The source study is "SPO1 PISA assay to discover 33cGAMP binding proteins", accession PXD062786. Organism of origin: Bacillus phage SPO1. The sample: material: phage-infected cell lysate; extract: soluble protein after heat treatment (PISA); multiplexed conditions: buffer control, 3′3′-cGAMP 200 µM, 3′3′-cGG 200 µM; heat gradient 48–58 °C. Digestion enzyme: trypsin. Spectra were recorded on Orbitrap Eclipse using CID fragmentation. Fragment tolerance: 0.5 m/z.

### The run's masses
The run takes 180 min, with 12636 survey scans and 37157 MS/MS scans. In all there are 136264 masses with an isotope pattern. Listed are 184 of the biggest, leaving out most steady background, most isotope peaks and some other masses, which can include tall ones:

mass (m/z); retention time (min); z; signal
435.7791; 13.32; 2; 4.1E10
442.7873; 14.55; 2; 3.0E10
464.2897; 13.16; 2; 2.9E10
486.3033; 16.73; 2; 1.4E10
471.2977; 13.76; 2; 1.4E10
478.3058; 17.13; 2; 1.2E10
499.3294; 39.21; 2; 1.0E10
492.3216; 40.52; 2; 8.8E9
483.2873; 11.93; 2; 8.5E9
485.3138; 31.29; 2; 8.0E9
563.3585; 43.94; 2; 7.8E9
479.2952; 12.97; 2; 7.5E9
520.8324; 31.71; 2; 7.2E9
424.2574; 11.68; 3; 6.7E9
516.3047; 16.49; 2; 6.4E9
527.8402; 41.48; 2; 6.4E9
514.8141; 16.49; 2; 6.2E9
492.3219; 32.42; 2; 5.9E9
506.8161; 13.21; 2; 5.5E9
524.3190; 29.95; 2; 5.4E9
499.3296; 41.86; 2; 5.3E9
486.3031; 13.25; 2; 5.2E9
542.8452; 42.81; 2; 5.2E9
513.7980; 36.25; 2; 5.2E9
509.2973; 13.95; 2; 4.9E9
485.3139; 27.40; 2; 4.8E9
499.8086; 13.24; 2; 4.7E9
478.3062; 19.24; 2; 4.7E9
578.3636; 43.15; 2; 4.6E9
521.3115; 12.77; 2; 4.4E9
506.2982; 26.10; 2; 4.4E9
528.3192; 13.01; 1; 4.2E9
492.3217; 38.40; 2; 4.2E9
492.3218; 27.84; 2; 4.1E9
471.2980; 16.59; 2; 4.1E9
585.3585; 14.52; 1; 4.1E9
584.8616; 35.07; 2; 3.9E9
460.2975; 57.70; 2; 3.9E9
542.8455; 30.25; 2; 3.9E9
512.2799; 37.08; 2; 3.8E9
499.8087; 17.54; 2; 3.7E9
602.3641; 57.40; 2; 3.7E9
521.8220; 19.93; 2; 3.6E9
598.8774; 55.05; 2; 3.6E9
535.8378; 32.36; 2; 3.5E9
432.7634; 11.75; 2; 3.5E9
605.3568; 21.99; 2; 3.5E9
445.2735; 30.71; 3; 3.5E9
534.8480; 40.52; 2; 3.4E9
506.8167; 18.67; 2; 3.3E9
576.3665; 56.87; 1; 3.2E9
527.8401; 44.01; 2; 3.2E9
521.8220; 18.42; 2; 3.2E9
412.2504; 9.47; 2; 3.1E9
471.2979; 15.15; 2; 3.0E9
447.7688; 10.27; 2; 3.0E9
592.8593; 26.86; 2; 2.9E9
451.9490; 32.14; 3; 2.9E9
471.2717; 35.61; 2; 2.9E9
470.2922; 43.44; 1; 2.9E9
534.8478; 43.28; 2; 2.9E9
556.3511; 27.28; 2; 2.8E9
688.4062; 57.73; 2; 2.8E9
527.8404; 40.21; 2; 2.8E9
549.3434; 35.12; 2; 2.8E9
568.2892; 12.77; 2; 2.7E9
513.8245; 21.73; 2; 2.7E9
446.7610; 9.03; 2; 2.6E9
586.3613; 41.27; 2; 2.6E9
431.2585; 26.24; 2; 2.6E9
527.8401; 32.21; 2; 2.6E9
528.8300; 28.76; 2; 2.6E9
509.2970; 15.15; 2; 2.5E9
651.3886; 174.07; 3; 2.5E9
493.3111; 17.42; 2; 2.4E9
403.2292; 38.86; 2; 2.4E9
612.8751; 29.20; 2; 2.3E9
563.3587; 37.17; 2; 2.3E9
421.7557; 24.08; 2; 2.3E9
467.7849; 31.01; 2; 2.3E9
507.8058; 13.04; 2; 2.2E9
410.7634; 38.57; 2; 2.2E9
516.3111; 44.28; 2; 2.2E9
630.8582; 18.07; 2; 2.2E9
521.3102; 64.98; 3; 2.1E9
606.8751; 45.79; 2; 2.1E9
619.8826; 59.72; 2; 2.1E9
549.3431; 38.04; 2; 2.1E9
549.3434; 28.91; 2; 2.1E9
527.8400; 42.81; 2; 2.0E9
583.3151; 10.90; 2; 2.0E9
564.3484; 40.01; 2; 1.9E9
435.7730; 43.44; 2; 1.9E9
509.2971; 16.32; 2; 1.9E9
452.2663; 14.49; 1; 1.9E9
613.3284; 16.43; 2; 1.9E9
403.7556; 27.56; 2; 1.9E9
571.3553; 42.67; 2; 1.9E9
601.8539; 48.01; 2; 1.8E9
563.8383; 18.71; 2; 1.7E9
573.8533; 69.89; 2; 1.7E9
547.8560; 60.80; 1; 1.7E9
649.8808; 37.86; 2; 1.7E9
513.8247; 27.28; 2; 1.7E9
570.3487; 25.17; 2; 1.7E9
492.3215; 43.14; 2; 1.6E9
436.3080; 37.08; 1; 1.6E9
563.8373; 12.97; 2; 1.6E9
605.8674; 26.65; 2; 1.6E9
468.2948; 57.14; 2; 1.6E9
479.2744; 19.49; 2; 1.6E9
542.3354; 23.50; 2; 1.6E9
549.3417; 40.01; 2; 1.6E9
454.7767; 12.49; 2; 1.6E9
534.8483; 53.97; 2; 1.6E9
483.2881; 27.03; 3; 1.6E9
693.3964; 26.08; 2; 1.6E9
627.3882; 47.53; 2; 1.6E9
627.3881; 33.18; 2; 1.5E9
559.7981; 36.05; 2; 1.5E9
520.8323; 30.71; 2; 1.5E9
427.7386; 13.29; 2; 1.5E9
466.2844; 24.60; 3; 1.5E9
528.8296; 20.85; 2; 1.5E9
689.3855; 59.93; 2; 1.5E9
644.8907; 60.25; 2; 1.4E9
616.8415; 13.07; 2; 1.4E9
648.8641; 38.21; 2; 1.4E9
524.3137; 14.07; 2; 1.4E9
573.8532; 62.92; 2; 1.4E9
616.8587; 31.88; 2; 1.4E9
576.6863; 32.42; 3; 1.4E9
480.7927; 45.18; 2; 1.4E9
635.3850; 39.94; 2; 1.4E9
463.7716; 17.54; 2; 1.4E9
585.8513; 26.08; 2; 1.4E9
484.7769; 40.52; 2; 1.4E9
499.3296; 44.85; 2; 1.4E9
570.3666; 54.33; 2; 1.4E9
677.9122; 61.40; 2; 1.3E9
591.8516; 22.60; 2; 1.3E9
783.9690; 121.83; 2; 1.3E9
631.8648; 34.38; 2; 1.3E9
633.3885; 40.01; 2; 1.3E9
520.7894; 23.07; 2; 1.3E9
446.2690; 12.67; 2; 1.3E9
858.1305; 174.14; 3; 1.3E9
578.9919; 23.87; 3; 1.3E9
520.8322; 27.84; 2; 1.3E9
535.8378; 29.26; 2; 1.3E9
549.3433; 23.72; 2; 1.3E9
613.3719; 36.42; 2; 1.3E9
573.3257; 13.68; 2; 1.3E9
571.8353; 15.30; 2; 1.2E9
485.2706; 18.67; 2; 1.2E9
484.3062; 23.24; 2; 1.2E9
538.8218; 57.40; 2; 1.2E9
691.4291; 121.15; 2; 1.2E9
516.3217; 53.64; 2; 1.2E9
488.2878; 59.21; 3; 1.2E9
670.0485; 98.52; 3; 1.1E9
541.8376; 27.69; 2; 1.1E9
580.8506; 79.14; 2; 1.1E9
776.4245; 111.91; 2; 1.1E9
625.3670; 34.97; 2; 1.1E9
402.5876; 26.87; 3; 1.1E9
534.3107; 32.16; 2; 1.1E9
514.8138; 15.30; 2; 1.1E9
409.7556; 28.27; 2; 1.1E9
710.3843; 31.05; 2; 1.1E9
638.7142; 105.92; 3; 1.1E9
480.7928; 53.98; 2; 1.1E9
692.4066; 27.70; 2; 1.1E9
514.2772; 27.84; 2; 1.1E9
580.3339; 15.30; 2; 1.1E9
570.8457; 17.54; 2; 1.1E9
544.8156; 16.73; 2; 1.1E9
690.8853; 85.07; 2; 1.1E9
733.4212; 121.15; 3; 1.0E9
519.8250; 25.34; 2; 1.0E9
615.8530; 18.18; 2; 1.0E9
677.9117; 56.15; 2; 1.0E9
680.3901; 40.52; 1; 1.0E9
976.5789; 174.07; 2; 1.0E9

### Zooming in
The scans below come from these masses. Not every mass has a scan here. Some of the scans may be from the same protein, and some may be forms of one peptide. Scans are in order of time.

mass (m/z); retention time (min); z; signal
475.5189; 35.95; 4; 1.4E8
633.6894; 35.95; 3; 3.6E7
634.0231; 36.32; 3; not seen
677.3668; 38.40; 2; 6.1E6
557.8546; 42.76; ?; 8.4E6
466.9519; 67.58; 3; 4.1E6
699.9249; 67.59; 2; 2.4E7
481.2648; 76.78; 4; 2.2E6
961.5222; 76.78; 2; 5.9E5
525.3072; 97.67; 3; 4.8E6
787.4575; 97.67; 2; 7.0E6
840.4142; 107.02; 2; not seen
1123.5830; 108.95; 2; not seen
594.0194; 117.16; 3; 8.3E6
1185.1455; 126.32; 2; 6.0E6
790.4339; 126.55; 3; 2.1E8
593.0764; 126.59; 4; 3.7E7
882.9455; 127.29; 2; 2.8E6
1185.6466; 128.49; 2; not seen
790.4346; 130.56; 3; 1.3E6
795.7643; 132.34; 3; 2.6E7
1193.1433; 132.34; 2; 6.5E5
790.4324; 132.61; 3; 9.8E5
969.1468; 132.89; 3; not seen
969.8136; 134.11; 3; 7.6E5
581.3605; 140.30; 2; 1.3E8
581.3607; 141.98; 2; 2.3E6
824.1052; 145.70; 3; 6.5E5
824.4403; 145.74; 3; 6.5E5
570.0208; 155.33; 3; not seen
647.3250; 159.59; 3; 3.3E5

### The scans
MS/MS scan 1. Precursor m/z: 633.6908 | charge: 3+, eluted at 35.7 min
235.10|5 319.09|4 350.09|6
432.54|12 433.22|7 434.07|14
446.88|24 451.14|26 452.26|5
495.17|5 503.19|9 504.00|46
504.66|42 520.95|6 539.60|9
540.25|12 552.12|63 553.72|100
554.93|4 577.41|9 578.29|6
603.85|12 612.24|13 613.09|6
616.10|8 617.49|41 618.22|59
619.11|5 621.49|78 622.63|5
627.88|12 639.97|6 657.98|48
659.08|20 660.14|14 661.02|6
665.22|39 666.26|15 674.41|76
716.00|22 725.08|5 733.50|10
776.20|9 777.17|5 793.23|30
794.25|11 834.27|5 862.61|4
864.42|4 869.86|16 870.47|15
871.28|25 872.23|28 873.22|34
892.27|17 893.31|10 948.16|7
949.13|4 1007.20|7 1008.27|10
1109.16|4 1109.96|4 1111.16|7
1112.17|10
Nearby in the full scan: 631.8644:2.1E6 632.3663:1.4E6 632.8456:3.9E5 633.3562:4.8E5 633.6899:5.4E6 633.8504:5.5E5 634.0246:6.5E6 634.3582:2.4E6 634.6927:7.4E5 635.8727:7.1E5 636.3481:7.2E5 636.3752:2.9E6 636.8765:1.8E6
Interpretation: (tmtpro)-ESHPHDVQITK(tmtpro)
Conf.: very strong
Peaks accounted for:
451.14: y1
552.12: y2
665.22: y3
793.23: y4
621.49: y8 2+
733.50: y10 2+
434.07: b1
520.95: b2
1007.20: b6
553.72: b7 2+
618.22: b8 2+
674.41: b9 2+
776.20: y4-NH3
612.24: y8-H2O 2+
446.88: y5 2+ or b5 2+
504.00: b6 2+ or y6 2+
892.27: b5 or y5
452.26: y1 iso1
666.26: y3 iso1
777.17: y4-NH3 iso1
794.25: y4 iso1

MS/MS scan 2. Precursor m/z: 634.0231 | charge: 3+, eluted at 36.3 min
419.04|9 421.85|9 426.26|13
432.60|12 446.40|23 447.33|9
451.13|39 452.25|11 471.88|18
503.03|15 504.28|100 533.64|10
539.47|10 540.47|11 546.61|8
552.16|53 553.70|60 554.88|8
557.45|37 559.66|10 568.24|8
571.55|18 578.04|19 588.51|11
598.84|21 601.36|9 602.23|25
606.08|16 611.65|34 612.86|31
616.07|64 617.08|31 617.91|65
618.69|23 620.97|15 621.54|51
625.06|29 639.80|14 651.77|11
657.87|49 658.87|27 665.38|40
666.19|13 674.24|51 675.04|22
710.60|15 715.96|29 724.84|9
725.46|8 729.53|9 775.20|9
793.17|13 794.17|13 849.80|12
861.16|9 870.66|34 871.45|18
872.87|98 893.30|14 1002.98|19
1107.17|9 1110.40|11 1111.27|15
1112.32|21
Interpretation: (tmtpro)-ESHPHDVQITK(tmtpro) as its M+1 isotope
Conf.: strong
Peaks accounted for:
451.13: y1
552.16: y2
665.38: y3
793.17: y4
621.54: y8 2+
553.70: b7 2+
617.91: b8 2+
674.24: b9 2+
503.03: b2-H2O
504.28: y6 2+ or b6 2+
452.25: y1 iso1
666.19: y3 iso1

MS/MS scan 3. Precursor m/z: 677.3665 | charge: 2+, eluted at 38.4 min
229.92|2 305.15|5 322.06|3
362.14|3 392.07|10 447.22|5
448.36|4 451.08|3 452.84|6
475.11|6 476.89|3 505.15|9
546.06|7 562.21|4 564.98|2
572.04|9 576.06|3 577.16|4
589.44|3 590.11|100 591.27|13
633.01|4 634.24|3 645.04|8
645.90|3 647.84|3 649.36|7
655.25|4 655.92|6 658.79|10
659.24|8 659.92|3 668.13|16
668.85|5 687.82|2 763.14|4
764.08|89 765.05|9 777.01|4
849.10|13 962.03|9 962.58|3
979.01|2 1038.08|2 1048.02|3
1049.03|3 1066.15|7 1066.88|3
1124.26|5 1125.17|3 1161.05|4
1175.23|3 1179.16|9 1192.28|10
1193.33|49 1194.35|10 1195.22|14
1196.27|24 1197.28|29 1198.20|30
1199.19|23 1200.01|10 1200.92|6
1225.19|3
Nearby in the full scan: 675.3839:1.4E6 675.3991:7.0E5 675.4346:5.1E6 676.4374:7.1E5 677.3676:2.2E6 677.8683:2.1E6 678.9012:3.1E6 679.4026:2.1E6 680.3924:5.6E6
Interpretation: (tmtpro)-SLGSDTGGSIR
Conf.: very strong
Peaks accounted for:
590.11: y6
849.10: y9
962.03: y10
392.07: b1
505.15: b2
562.21: b3
764.08: b5
1066.15: b9
1179.16: b10
572.04: y6-H2O
668.13: parent-H2O 2+
591.27: y6 iso1
765.05: b5 iso1

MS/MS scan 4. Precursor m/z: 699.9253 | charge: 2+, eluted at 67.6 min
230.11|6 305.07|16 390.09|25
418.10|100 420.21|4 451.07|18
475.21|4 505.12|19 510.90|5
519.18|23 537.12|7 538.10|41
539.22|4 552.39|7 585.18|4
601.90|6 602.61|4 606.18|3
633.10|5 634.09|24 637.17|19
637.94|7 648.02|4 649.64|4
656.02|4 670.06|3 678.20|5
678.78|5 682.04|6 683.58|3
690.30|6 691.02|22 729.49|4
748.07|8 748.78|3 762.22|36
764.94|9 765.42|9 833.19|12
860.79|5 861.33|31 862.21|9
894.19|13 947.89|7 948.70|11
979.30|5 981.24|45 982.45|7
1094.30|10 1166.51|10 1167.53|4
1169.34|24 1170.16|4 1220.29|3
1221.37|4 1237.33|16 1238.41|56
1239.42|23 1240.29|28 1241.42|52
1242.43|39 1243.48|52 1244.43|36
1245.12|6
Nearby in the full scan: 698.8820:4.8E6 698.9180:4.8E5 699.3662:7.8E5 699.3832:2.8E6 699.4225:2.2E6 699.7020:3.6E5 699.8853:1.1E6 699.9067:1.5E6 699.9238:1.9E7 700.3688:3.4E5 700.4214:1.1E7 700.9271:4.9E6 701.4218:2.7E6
Interpretation: (tmtpro)-LSEQVSK(tmtpro)
Conf.: very strong
Peaks accounted for:
451.07: y1
538.10: y2
637.17: y3
765.42: y4
894.19: y5
981.24: y6
418.10: b1
505.12: b2
634.09: b3
762.22: b4
861.33: b5
390.09: a1
606.18: a3
691.02: parent-H2O 2+
539.22: y2 iso1
862.21: b5 iso1

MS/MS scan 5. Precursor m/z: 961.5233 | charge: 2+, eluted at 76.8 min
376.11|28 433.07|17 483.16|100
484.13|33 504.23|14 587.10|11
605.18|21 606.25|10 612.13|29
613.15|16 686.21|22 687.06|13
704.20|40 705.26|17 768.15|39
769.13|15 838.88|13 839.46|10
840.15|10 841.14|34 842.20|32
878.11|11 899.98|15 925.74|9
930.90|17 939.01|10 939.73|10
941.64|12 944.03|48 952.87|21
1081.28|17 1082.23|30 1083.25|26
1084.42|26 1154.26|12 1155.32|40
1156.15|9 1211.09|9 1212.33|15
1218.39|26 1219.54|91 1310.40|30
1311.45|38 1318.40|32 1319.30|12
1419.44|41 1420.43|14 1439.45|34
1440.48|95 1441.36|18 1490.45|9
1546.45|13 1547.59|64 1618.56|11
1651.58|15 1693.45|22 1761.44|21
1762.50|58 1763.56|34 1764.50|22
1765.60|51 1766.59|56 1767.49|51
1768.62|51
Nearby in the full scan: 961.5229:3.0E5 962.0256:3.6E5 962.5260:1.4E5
Interpretation: (tmtpro)-AGATVHELAGVEPNPR
Conf.: very strong
Peaks accounted for:
483.16: y4
612.13: y5
768.15: y7
839.46: y8
1081.28: y10
1218.39: y11
1546.45: y15
376.11: b1
433.07: b2
504.23: b3
605.18: b4
704.20: b5
841.14: b6
1154.26: b9
1310.40: b11
1439.45: b12
587.10: b4-H2O
686.21: b5-H2O
484.13: y4 iso1
606.25: b4 iso1
705.26: b5 iso1
769.13: y7 iso1

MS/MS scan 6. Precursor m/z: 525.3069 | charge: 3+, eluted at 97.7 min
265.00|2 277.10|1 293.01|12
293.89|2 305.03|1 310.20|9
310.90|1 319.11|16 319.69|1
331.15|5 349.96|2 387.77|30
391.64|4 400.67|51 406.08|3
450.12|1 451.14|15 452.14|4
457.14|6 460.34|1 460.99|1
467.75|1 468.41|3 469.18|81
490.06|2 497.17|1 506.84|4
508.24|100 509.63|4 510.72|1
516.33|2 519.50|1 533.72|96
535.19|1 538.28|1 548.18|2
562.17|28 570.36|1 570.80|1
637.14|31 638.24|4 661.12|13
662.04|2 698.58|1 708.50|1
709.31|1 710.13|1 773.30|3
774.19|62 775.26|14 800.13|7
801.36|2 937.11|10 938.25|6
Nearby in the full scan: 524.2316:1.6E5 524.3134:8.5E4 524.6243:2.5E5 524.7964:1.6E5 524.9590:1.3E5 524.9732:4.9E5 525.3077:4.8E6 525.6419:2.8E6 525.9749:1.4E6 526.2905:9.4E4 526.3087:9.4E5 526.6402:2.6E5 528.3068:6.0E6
Interpretation: (tmtpro)-NELLYEGK(tmtpro)
Conf.: very strong
Peaks accounted for:
451.14: y1
508.24: y2
637.14: y3
319.11: y3 2+
800.13: y4
400.67: y4 2+
457.14: y5 2+
548.18: b2
661.12: b3
774.19: b4
387.77: b4 2+
469.18: b5 2+
533.72: b6 2+
562.17: b7 2+
391.64: y4-H2O 2+
452.14: y1 iso1
638.24: y3 iso1
662.04: b3 iso1
775.26: b4 iso1

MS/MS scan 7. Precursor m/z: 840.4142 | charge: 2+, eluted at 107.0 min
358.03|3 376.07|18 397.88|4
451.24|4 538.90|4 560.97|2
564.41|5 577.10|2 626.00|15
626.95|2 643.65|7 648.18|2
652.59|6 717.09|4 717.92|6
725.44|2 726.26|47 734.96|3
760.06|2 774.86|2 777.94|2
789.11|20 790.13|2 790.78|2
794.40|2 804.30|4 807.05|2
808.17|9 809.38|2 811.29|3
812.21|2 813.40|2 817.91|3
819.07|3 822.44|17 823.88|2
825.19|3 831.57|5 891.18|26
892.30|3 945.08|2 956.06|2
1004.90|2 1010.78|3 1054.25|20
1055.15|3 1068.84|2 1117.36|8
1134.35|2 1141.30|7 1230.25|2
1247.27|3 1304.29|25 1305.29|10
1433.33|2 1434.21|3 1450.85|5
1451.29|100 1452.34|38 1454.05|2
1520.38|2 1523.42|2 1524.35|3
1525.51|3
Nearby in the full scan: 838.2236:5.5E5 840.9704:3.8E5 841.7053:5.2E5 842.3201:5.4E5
Interpretation: (tmtpro)-QNTSGVYSYM(ox)PL
Conf.: very strong
Peaks accounted for:
376.07: y3
538.90: y4
626.00: y5
789.11: y6
945.08: y8
1247.27: y11
891.18: b6
1054.25: b7
1141.30: b8
1304.29: b9
1451.29: b10
1230.25: y11-NH3
717.09: b4-H2O
626.95: y5 iso1
790.13: y6 iso1
892.30: b6 iso1
1055.15: b7 iso1
1305.29: b9 iso1
1452.34: b10 iso1

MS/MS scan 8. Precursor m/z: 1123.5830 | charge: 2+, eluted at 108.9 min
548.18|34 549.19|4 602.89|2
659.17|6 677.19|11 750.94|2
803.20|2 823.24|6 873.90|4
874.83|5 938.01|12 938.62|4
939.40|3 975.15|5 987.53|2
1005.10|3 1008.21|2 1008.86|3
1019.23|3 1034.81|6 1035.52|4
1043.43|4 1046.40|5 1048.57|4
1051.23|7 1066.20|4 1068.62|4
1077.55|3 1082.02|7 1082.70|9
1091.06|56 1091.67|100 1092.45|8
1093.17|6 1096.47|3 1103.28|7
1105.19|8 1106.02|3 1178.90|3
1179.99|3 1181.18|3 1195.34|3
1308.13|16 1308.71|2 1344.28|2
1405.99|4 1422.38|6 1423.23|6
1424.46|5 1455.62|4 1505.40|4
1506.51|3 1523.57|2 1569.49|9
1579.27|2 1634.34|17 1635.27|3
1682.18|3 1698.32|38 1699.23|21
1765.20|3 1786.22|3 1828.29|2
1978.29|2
Interpretation: (tmtpro)-SQM(ox)GVDIEQNFEPK(tmtpro)
Conf.: very strong
Peaks accounted for:
548.18: y2
677.19: y3
1066.20: y6
1195.34: y7
823.24: b5
1051.23: b7
1422.38: b10
1569.49: b11
1698.32: b12
659.17: y3-H2O
549.19: y2 iso1
1699.23: b12 iso1

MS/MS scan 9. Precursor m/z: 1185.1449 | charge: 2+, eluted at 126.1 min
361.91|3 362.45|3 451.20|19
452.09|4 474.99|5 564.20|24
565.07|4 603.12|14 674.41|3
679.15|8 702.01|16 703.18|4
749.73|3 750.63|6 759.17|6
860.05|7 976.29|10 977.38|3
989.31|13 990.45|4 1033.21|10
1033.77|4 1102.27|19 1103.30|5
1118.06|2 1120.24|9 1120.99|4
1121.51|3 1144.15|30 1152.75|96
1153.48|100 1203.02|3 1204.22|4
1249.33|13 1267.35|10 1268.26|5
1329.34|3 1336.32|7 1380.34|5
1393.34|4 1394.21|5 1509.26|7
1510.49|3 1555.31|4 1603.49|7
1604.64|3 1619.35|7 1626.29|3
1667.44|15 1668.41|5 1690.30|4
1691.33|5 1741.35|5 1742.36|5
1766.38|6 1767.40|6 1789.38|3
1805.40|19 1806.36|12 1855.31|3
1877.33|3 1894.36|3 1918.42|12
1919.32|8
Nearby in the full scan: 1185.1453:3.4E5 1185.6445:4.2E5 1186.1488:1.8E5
Interpretation: (tmtpro)-GIQVGTEIM(ox)SGPEADIK(tmtpro)
Conf.: very strong
Peaks accounted for:
451.20: y1
564.20: y2
679.15: y3
976.29: y6
1033.21: y7
1120.24: y8
1267.35: y9
1380.34: y10
1667.44: y13
361.91: b1
474.99: b2
603.12: b3
702.01: b4
759.17: b5
860.05: b6
989.31: b7
1102.27: b8
1249.33: b9
1336.32: b10
1393.34: b11
1619.35: b13
1805.40: b15
452.09: y1 iso1
565.07: y2 iso1
703.18: b4 iso1
977.38: y6 iso1
990.45: b7 iso1
1268.26: y9 iso1
1668.41: y13 iso1
1806.36: b15 iso1

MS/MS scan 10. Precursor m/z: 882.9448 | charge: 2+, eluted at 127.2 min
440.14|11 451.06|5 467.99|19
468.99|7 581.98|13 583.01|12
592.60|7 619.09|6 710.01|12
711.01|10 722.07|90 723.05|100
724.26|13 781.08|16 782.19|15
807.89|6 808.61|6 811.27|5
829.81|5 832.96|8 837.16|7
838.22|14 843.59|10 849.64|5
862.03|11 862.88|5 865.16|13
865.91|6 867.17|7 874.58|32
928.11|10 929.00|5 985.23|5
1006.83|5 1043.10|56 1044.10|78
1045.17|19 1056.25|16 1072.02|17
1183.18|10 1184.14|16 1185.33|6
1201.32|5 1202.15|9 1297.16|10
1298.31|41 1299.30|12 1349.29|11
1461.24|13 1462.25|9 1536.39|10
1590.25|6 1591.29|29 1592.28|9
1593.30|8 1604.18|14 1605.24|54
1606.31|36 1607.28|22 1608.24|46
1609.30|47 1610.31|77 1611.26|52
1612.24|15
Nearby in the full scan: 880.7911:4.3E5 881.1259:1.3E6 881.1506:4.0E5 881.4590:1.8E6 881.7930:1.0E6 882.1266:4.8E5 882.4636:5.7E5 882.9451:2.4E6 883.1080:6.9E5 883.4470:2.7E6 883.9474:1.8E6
Interpretation: (tmtpro)-YNGAAFDSAFIER
Conf.: very strong
Peaks accounted for:
722.07: y6
837.16: y7
1297.16: y12
467.99: b1
581.98: b2
710.01: b4
781.08: b5
928.11: b6
1043.10: b7
1201.32: b9
1461.24: b11
440.14: a1
1183.18: y11 or b9-H2O
874.58: parent-NH3 2+
468.99: b1 iso1
929.00: b6 iso1
1462.25: b11 iso1

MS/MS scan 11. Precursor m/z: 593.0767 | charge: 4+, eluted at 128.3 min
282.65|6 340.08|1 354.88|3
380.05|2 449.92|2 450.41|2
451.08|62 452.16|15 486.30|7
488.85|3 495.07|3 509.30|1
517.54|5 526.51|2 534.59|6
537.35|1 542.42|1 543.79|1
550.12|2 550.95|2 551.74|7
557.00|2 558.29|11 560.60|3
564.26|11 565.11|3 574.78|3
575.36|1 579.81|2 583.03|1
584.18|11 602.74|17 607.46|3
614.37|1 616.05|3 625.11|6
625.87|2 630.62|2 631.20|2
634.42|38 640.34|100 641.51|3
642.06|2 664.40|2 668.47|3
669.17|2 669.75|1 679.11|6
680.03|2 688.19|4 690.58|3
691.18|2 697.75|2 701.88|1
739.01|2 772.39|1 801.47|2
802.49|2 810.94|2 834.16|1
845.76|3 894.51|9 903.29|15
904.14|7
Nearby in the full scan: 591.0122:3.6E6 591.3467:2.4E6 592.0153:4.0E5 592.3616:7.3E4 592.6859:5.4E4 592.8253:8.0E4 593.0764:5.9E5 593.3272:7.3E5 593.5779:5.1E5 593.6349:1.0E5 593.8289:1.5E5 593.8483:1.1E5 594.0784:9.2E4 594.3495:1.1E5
The same neutral mass as scan 9, at another charge, but 2 min later. Recurring here: scan 9's y1, y2 and y3.
Interpretation: (tmtpro)-GIQVGTEIM(ox)SGPEADIK(tmtpro)
Conf.: very strong
Peaks accounted for:
451.08: y1
564.26: y2
282.65: y2 2+
679.11: y3
560.60: y8 2+
634.42: y9 2+
845.76: b14 2+
903.29: b15 2+
688.19: b11-H2O 2+
894.51: b15-H2O 2+
452.16: y1 iso1
565.11: y2 iso1
680.03: y3 iso1

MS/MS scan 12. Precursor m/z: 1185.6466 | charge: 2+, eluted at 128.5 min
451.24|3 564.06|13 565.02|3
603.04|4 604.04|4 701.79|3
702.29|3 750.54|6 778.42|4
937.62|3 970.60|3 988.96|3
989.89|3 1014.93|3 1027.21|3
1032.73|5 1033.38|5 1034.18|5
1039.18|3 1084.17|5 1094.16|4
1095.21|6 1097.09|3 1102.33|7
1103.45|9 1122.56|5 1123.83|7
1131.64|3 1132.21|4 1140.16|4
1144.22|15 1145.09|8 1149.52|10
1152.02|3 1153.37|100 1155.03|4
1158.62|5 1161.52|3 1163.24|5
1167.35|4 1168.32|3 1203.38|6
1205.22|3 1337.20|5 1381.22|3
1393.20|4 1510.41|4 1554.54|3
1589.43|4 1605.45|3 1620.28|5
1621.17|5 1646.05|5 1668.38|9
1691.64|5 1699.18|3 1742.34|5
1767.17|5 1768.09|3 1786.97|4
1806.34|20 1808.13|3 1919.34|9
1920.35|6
Interpretation: (tmtpro)-GIQVGTEIM(ox)SGPEADIK(tmtpro) as its M+1 isotope
Conf.: very strong
Peaks accounted for:
451.24: y1
750.54: y4
1767.17: y14
1919.34: b16
1768.09: y14 iso1
1920.35: b16 iso1

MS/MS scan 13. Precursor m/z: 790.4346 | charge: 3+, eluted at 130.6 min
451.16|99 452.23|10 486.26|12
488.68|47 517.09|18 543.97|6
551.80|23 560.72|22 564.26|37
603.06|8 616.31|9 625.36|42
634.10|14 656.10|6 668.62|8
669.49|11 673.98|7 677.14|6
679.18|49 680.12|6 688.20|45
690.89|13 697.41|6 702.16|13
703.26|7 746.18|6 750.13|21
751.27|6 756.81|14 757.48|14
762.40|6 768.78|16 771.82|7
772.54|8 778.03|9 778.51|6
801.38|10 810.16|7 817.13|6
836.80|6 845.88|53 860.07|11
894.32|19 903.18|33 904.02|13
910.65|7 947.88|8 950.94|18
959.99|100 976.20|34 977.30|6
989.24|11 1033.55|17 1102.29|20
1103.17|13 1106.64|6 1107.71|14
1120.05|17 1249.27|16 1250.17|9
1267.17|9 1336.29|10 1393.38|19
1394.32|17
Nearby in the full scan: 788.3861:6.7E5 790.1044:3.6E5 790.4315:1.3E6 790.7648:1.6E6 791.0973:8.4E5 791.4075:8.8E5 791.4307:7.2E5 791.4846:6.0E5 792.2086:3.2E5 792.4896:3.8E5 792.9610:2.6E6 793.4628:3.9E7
The same neutral mass as scan 11, at another charge, but 2 min later. Shared peaks include scan 11's b14 2+, b15 2+, y1, y2, y3, y8 2+ and y9 2+.
Interpretation: (tmtpro)-GIQVGTEIM(ox)SGPEADIK(tmtpro)
Conf.: very strong
Peaks accounted for:
451.16: y1
564.26: y2
679.18: y3
750.13: y4
976.20: y6
488.68: y6 2+
517.09: y7 2+
560.72: y8 2+
1267.17: y9
634.10: y9 2+
690.89: y10 2+
947.88: y15 2+
603.06: b3
702.16: b4
860.07: b6
989.24: b7
1102.29: b8
1249.27: b9
625.36: b9 2+
1336.29: b10
668.62: b10 2+
1393.38: b11
697.41: b11 2+
810.16: b13 2+
845.88: b14 2+
903.18: b15 2+
959.99: b16 2+
616.31: b9-H2O 2+
688.20: b11-H2O 2+
801.38: b13-H2O 2+
836.80: b14-H2O 2+
894.32: b15-H2O 2+
950.94: b16-H2O 2+
551.80: b8 2+ or y8-H2O 2+
452.23: y1 iso1
680.12: y3 iso1
703.26: b4 iso1
751.27: y4 iso1
977.30: y6 iso1
1103.17: b8 iso1
1250.17: b9 iso1
1394.32: b11 iso1

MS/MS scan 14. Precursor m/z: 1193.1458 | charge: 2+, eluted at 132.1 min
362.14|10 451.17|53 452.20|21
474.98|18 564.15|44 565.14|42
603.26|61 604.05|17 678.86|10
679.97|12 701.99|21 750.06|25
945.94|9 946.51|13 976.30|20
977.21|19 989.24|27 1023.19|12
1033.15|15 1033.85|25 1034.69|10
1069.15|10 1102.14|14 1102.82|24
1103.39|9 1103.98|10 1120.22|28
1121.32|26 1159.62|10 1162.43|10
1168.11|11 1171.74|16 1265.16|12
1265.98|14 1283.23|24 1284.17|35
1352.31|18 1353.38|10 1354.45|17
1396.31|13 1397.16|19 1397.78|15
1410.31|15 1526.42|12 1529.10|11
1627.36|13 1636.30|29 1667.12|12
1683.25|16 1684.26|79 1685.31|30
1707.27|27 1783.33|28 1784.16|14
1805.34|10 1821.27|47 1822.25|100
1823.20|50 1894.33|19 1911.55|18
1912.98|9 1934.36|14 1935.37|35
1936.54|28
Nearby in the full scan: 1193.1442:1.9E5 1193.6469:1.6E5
Compared with scan 13, the neutral mass is about 16.00 Da heavier. Shared peaks include that scan's b3, b7, y1, y2 and y6.
Interpretation: (tmtpro)-GIQVGTEIM(diox)SGPEADIK(tmtpro)
Conf.: strong
Peaks accounted for:
451.17: y1
564.15: y2
976.30: y6
362.14: b1
474.98: b2
603.26: b3
989.24: b7
452.20: y1 iso1

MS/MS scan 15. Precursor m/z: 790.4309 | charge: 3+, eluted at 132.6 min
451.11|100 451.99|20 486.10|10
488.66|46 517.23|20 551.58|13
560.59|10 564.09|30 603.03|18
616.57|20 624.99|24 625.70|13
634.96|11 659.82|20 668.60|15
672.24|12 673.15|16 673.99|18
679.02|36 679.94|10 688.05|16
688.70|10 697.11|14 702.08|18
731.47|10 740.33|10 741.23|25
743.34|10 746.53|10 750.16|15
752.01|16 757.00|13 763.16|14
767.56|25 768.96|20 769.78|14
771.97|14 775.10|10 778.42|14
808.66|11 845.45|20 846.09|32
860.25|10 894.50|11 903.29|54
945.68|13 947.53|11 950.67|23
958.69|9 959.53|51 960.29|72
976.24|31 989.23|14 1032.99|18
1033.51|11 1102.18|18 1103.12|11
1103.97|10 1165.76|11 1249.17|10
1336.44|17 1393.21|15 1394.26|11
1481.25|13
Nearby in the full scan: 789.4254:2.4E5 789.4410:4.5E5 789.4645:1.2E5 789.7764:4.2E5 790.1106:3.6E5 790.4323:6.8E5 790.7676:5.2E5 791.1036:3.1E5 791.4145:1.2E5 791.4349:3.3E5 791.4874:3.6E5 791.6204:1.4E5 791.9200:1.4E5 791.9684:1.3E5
Same neutral mass as scan 9, at another charge, but 7 min later. The peaks in common include scan 9's b4, b6, b7, b10, y1, y2, y3 and y6.
Interpretation: (tmtpro)-GIQVGTEIM(ox)SGPEADIK(tmtpro)
Conf.: very strong
Peaks accounted for:
451.11: y1
564.09: y2
679.02: y3
750.16: y4
976.24: y6
488.66: y6 2+
517.23: y7 2+
560.59: y8 2+
603.03: b3
702.08: b4
860.25: b6
989.23: b7
1336.44: b10
668.60: b10 2+
697.11: b11 2+
846.09: b14 2+
903.29: b15 2+
960.29: b16 2+
741.23: b5-H2O
551.58: b8 2+ or y8-H2O 2+
624.99: b9 2+ or y9-H2O 2+
451.99: y1 iso1
679.94: y3 iso1

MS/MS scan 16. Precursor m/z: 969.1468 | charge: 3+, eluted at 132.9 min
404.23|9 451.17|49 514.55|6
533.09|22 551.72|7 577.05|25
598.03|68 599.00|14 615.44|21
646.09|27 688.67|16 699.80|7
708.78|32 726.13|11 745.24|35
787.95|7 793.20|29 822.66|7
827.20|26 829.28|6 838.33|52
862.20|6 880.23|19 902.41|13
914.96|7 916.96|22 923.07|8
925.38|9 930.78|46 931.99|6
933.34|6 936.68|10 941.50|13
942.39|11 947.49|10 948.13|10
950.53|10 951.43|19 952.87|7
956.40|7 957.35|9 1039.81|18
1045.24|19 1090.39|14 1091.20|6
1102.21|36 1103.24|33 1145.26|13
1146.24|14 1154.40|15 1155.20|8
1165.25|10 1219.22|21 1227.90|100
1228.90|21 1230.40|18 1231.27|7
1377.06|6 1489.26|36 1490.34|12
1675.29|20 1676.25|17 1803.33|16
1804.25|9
Interpretation: (tmtpro)-SANPNEQTDDLWQGAM(ox)TQFK(tmtpro)
Conf.: very strong
Peaks accounted for:
451.17: y1
598.03: y2
726.13: y3
827.20: y4
1102.21: y7
551.72: y7 2+
1230.40: y8
708.78: y9 2+
822.66: y11 2+
880.23: y12 2+
1165.25: y17 2+
577.05: b3
787.95: b5
1146.24: b8
688.67: b10 2+
1489.26: b11
745.24: b11 2+
1675.29: b12
838.33: b12 2+
902.41: b13 2+
1039.81: b16 2+
1090.39: b17 2+
1154.40: b18 2+
1227.90: b19 2+
956.40: y5-H2O
829.28: b12-H2O 2+
1145.26: b18-H2O 2+
646.09: a4
930.78: y13 2+ or b14 2+
957.35: b15-H2O 2+ or y5-NH3
1045.24: y6 or b7
599.00: y2 iso1
1231.27: y8 iso1
1490.34: b11 iso1
1676.25: b12 iso1

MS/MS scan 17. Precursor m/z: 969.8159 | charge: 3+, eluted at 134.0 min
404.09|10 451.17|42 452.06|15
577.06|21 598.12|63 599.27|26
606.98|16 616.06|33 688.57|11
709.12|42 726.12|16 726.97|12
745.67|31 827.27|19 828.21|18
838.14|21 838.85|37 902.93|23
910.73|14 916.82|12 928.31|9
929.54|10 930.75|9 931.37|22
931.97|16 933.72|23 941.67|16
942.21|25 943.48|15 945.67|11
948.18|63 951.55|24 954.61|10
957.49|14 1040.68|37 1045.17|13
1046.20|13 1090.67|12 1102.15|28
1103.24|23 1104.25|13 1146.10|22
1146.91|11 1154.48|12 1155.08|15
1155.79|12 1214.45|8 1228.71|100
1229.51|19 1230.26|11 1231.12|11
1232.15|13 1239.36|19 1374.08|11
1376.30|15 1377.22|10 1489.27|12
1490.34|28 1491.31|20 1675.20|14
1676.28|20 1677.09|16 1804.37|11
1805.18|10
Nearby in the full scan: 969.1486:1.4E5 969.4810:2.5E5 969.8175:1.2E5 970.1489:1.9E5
Interpretation: (tmtpro)-SANPN(deam)EQTDDLWQGAM(ox)TQFK(tmtpro) as its M+1 isotope
Conf.: weak
Other contenders: (tmtpro)-SAN(deam)PNEQTDDLWQGAM(ox)TQFK(tmtpro) as its M+1 isotope [very weak]; (tmtpro)-SANPNEQ(deam)TDDLWQGAM(ox)TQFK(tmtpro) as its M+1 isotope [very weak]
Peaks accounted for, assuming the first:
451.17: y1
598.12: y2
726.12: y3
827.27: y4
1045.17: y6
1102.15: y7
616.06: y8 2+
577.06: b3
1046.20: b7
1490.34: b11
745.67: b11 2+
838.85: b12 2+
902.93: b13 2+
1040.68: b16 2+
1090.67: b17 2+
1155.08: b18 2+
1228.71: b19 2+
709.12: y9 2+ or y3-NH3
931.37: b14 2+ or y13 2+
452.06: y1 iso1
599.27: y2 iso1
1103.24: y7 iso1
1491.31: b11 iso1

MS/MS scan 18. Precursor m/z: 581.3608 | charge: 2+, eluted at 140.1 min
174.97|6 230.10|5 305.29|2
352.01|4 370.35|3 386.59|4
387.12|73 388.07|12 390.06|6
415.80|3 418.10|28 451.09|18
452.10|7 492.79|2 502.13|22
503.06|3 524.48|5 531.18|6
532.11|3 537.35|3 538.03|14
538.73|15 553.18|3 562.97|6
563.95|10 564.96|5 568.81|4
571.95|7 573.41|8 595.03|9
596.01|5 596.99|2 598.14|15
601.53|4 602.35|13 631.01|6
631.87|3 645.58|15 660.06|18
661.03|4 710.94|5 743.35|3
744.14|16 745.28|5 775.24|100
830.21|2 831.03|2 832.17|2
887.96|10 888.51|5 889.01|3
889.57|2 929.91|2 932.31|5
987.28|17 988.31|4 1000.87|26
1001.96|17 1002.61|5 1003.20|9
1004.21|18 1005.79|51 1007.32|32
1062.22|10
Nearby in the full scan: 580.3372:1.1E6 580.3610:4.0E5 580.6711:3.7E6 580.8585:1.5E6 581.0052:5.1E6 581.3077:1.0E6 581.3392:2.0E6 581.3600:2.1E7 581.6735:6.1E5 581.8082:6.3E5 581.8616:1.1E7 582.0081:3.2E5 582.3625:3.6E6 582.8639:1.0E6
Interpretation: (tmtpro)-IIEDLVR
Conf.: very strong
Peaks accounted for:
174.97: y1
387.12: y3
502.13: y4
744.14: y6
418.10: b1
531.18: b2
775.24: b4
987.28: b6
390.06: a1
388.07: y3 iso1
503.06: y4 iso1
532.11: b2 iso1
745.28: y6 iso1
988.31: b6 iso1

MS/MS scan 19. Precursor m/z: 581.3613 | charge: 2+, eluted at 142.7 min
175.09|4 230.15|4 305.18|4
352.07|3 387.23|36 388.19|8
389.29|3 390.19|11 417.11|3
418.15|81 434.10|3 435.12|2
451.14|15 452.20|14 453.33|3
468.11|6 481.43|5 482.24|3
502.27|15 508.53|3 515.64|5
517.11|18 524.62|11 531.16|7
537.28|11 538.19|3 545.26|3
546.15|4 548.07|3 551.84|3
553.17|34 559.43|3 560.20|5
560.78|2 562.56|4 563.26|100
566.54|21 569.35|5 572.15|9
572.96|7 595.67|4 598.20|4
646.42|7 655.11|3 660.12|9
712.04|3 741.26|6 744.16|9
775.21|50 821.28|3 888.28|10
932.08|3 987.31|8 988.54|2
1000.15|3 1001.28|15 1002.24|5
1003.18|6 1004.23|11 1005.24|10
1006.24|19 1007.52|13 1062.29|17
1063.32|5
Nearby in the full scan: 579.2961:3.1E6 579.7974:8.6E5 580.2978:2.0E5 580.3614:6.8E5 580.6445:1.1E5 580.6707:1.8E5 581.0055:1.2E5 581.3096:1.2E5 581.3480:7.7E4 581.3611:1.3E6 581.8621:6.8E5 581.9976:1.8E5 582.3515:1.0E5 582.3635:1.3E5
Same precursor as scan 18, but 3 min later. Recurring here: that scan's b1, b2, b4, b6, y1, y3, y4 and y6.
Interpretation: (tmtpro)-IIEDLVR
Conf.: very strong
Peaks accounted for:
175.09: y1
387.23: y3
502.27: y4
744.16: y6
418.15: b1
531.16: b2
660.12: b3
775.21: b4
888.28: b5
987.31: b6
390.19: a1
572.15: parent-H2O 2+
388.19: y3 iso1

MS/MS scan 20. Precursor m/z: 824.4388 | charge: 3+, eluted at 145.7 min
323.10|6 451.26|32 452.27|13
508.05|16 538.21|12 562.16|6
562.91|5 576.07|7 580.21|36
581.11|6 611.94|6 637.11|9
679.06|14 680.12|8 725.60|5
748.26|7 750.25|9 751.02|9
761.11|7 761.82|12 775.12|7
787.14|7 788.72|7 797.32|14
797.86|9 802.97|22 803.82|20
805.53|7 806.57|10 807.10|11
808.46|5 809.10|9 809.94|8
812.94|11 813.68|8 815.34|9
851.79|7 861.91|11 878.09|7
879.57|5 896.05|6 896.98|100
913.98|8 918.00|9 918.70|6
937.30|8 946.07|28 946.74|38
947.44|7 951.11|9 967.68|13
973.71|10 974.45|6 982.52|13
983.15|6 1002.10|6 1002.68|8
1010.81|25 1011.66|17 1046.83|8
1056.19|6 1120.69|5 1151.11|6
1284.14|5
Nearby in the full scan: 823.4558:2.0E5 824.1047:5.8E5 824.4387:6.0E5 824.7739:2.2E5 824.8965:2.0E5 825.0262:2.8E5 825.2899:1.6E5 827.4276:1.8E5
Interpretation: (tmtpro)-N(deam)GFEVVAEAENGAQAVEK(tmtpro)
Conf.: moderate
Peaks accounted for:
451.26: y1
580.21: y2
750.25: y4
1120.69: y8
725.60: y11 2+
761.11: y12 2+
611.94: b9 2+
761.82: b12 2+
797.32: b13 2+
861.91: b14 2+
896.98: b15 2+
946.74: b16 2+
1010.81: b17 2+
562.16: y2-H2O
452.27: y1 iso1
581.11: y2 iso1

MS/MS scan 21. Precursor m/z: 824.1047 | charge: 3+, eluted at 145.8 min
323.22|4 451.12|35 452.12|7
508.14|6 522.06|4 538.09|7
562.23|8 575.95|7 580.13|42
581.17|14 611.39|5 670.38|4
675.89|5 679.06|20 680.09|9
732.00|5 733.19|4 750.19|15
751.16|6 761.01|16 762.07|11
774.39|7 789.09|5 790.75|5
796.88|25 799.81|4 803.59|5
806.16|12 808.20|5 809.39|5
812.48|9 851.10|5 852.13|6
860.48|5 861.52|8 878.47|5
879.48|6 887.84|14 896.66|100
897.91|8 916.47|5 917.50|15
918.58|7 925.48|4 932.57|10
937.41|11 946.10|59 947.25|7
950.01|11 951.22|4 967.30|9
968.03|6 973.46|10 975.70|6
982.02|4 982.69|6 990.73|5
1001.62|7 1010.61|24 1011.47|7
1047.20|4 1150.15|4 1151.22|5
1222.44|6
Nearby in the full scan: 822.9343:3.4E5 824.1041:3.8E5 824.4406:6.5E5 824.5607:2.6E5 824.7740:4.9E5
Interpretation: (tmtpro)-NGFEVVAEAENGAQAVEK(tmtpro)
Conf.: very strong
Peaks accounted for:
451.12: y1
580.13: y2
679.06: y3
750.19: y4
878.47: y5
675.89: b10 2+
796.88: b13 2+
896.66: b15 2+
946.10: b16 2+
1010.61: b17 2+
562.23: y2-H2O
761.01: y12 2+ or b12 2+
452.12: y1 iso1
581.17: y2 iso1
680.09: y3 iso1
751.16: y4 iso1

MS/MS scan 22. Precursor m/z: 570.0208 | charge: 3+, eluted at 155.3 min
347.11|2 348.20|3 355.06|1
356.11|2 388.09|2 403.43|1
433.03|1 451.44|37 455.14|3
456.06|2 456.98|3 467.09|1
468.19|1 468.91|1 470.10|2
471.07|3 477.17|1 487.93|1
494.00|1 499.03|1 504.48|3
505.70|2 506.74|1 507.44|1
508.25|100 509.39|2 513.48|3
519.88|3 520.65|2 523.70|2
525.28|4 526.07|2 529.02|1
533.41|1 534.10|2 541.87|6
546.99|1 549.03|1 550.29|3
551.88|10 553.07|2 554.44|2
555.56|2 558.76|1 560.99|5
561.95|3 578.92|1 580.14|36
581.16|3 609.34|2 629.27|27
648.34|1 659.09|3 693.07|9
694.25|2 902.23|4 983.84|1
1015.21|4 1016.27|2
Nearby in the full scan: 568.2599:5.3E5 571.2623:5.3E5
Interpretation: (tmtpro)-AVAINELIEK(tmtpro)
Conf.: very strong
Peaks accounted for:
580.14: y2
693.07: y3
347.11: y3 2+
525.28: y6 2+
659.09: b4
902.23: b6
451.44: b6 2+
1015.21: b7
508.25: b7 2+
629.27: b9 2+
456.98: b2-H2O
581.16: y2 iso1
694.25: y3 iso1
1016.27: b7 iso1

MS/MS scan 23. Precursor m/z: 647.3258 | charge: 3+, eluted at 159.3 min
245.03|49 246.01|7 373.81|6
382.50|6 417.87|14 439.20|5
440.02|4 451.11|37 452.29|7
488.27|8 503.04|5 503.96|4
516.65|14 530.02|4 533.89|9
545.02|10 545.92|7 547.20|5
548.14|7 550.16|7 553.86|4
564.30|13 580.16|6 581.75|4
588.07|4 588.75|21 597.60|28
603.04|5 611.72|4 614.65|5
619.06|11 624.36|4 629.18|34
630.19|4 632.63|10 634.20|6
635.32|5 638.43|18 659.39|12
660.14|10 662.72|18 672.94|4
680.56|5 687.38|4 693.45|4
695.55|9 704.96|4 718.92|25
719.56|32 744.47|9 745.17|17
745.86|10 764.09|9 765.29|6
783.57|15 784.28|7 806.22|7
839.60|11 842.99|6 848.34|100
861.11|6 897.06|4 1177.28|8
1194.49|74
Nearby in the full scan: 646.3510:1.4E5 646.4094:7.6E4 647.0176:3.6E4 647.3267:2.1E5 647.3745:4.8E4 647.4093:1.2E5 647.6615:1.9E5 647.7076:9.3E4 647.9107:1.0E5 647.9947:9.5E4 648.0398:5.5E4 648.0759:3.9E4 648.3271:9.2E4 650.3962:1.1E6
Interpretation: (tmtpro)-IQIFAM(ox)DQGIEEPE
Conf.: strong
Peaks accounted for:
245.03: y2
503.04: y4
659.39: b3
662.72: b9 2+
719.56: b10 2+
848.34: b12 2+
897.06: b13 2+
839.60: b12-H2O 2+

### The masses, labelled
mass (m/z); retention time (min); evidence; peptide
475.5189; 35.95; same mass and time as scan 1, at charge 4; (tmtpro)-ESHPHDVQITK(tmtpro)
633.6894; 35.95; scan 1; (tmtpro)-ESHPHDVQITK(tmtpro)
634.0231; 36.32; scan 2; (tmtpro)-ESHPHDVQITK(tmtpro) as its M+1 isotope
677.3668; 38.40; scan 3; (tmtpro)-SLGSDTGGSIR
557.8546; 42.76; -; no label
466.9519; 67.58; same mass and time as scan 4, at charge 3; (tmtpro)-LSEQVSK(tmtpro)
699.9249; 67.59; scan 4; (tmtpro)-LSEQVSK(tmtpro)
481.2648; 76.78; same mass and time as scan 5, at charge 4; (tmtpro)-AGATVHELAGVEPNPR
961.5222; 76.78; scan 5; (tmtpro)-AGATVHELAGVEPNPR
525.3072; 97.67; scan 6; (tmtpro)-NELLYEGK(tmtpro)
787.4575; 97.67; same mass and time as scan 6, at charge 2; (tmtpro)-NELLYEGK(tmtpro)
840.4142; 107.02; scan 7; (tmtpro)-QNTSGVYSYM(ox)PL
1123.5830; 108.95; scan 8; (tmtpro)-SQM(ox)GVDIEQNFEPK(tmtpro)
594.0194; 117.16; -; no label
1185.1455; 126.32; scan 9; (tmtpro)-GIQVGTEIM(ox)SGPEADIK(tmtpro)
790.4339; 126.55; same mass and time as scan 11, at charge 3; (tmtpro)-GIQVGTEIM(ox)SGPEADIK(tmtpro)
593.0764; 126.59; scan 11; (tmtpro)-GIQVGTEIM(ox)SGPEADIK(tmtpro)
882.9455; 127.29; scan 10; (tmtpro)-YNGAAFDSAFIER
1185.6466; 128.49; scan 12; (tmtpro)-GIQVGTEIM(ox)SGPEADIK(tmtpro) as its M+1 isotope
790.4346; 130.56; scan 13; (tmtpro)-GIQVGTEIM(ox)SGPEADIK(tmtpro)
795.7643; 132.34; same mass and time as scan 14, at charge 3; (tmtpro)-GIQVGTEIM(diox)SGPEADIK(tmtpro)
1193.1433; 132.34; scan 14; (tmtpro)-GIQVGTEIM(diox)SGPEADIK(tmtpro)
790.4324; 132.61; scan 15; (tmtpro)-GIQVGTEIM(ox)SGPEADIK(tmtpro)
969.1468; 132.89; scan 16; (tmtpro)-SANPNEQTDDLWQGAM(ox)TQFK(tmtpro)
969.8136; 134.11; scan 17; (tmtpro)-SANPN(deam)EQTDDLWQGAM(ox)TQFK(tmtpro) as its M+1 isotope (uncertain)
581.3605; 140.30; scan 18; (tmtpro)-IIEDLVR
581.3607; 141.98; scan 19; (tmtpro)-IIEDLVR
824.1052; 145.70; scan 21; (tmtpro)-NGFEVVAEAENGAQAVEK(tmtpro)
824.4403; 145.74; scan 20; (tmtpro)-N(deam)GFEVVAEAENGAQAVEK(tmtpro) (uncertain)
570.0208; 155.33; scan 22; (tmtpro)-AVAINELIEK(tmtpro)
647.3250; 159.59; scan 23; (tmtpro)-IQIFAM(ox)DQGIEEPE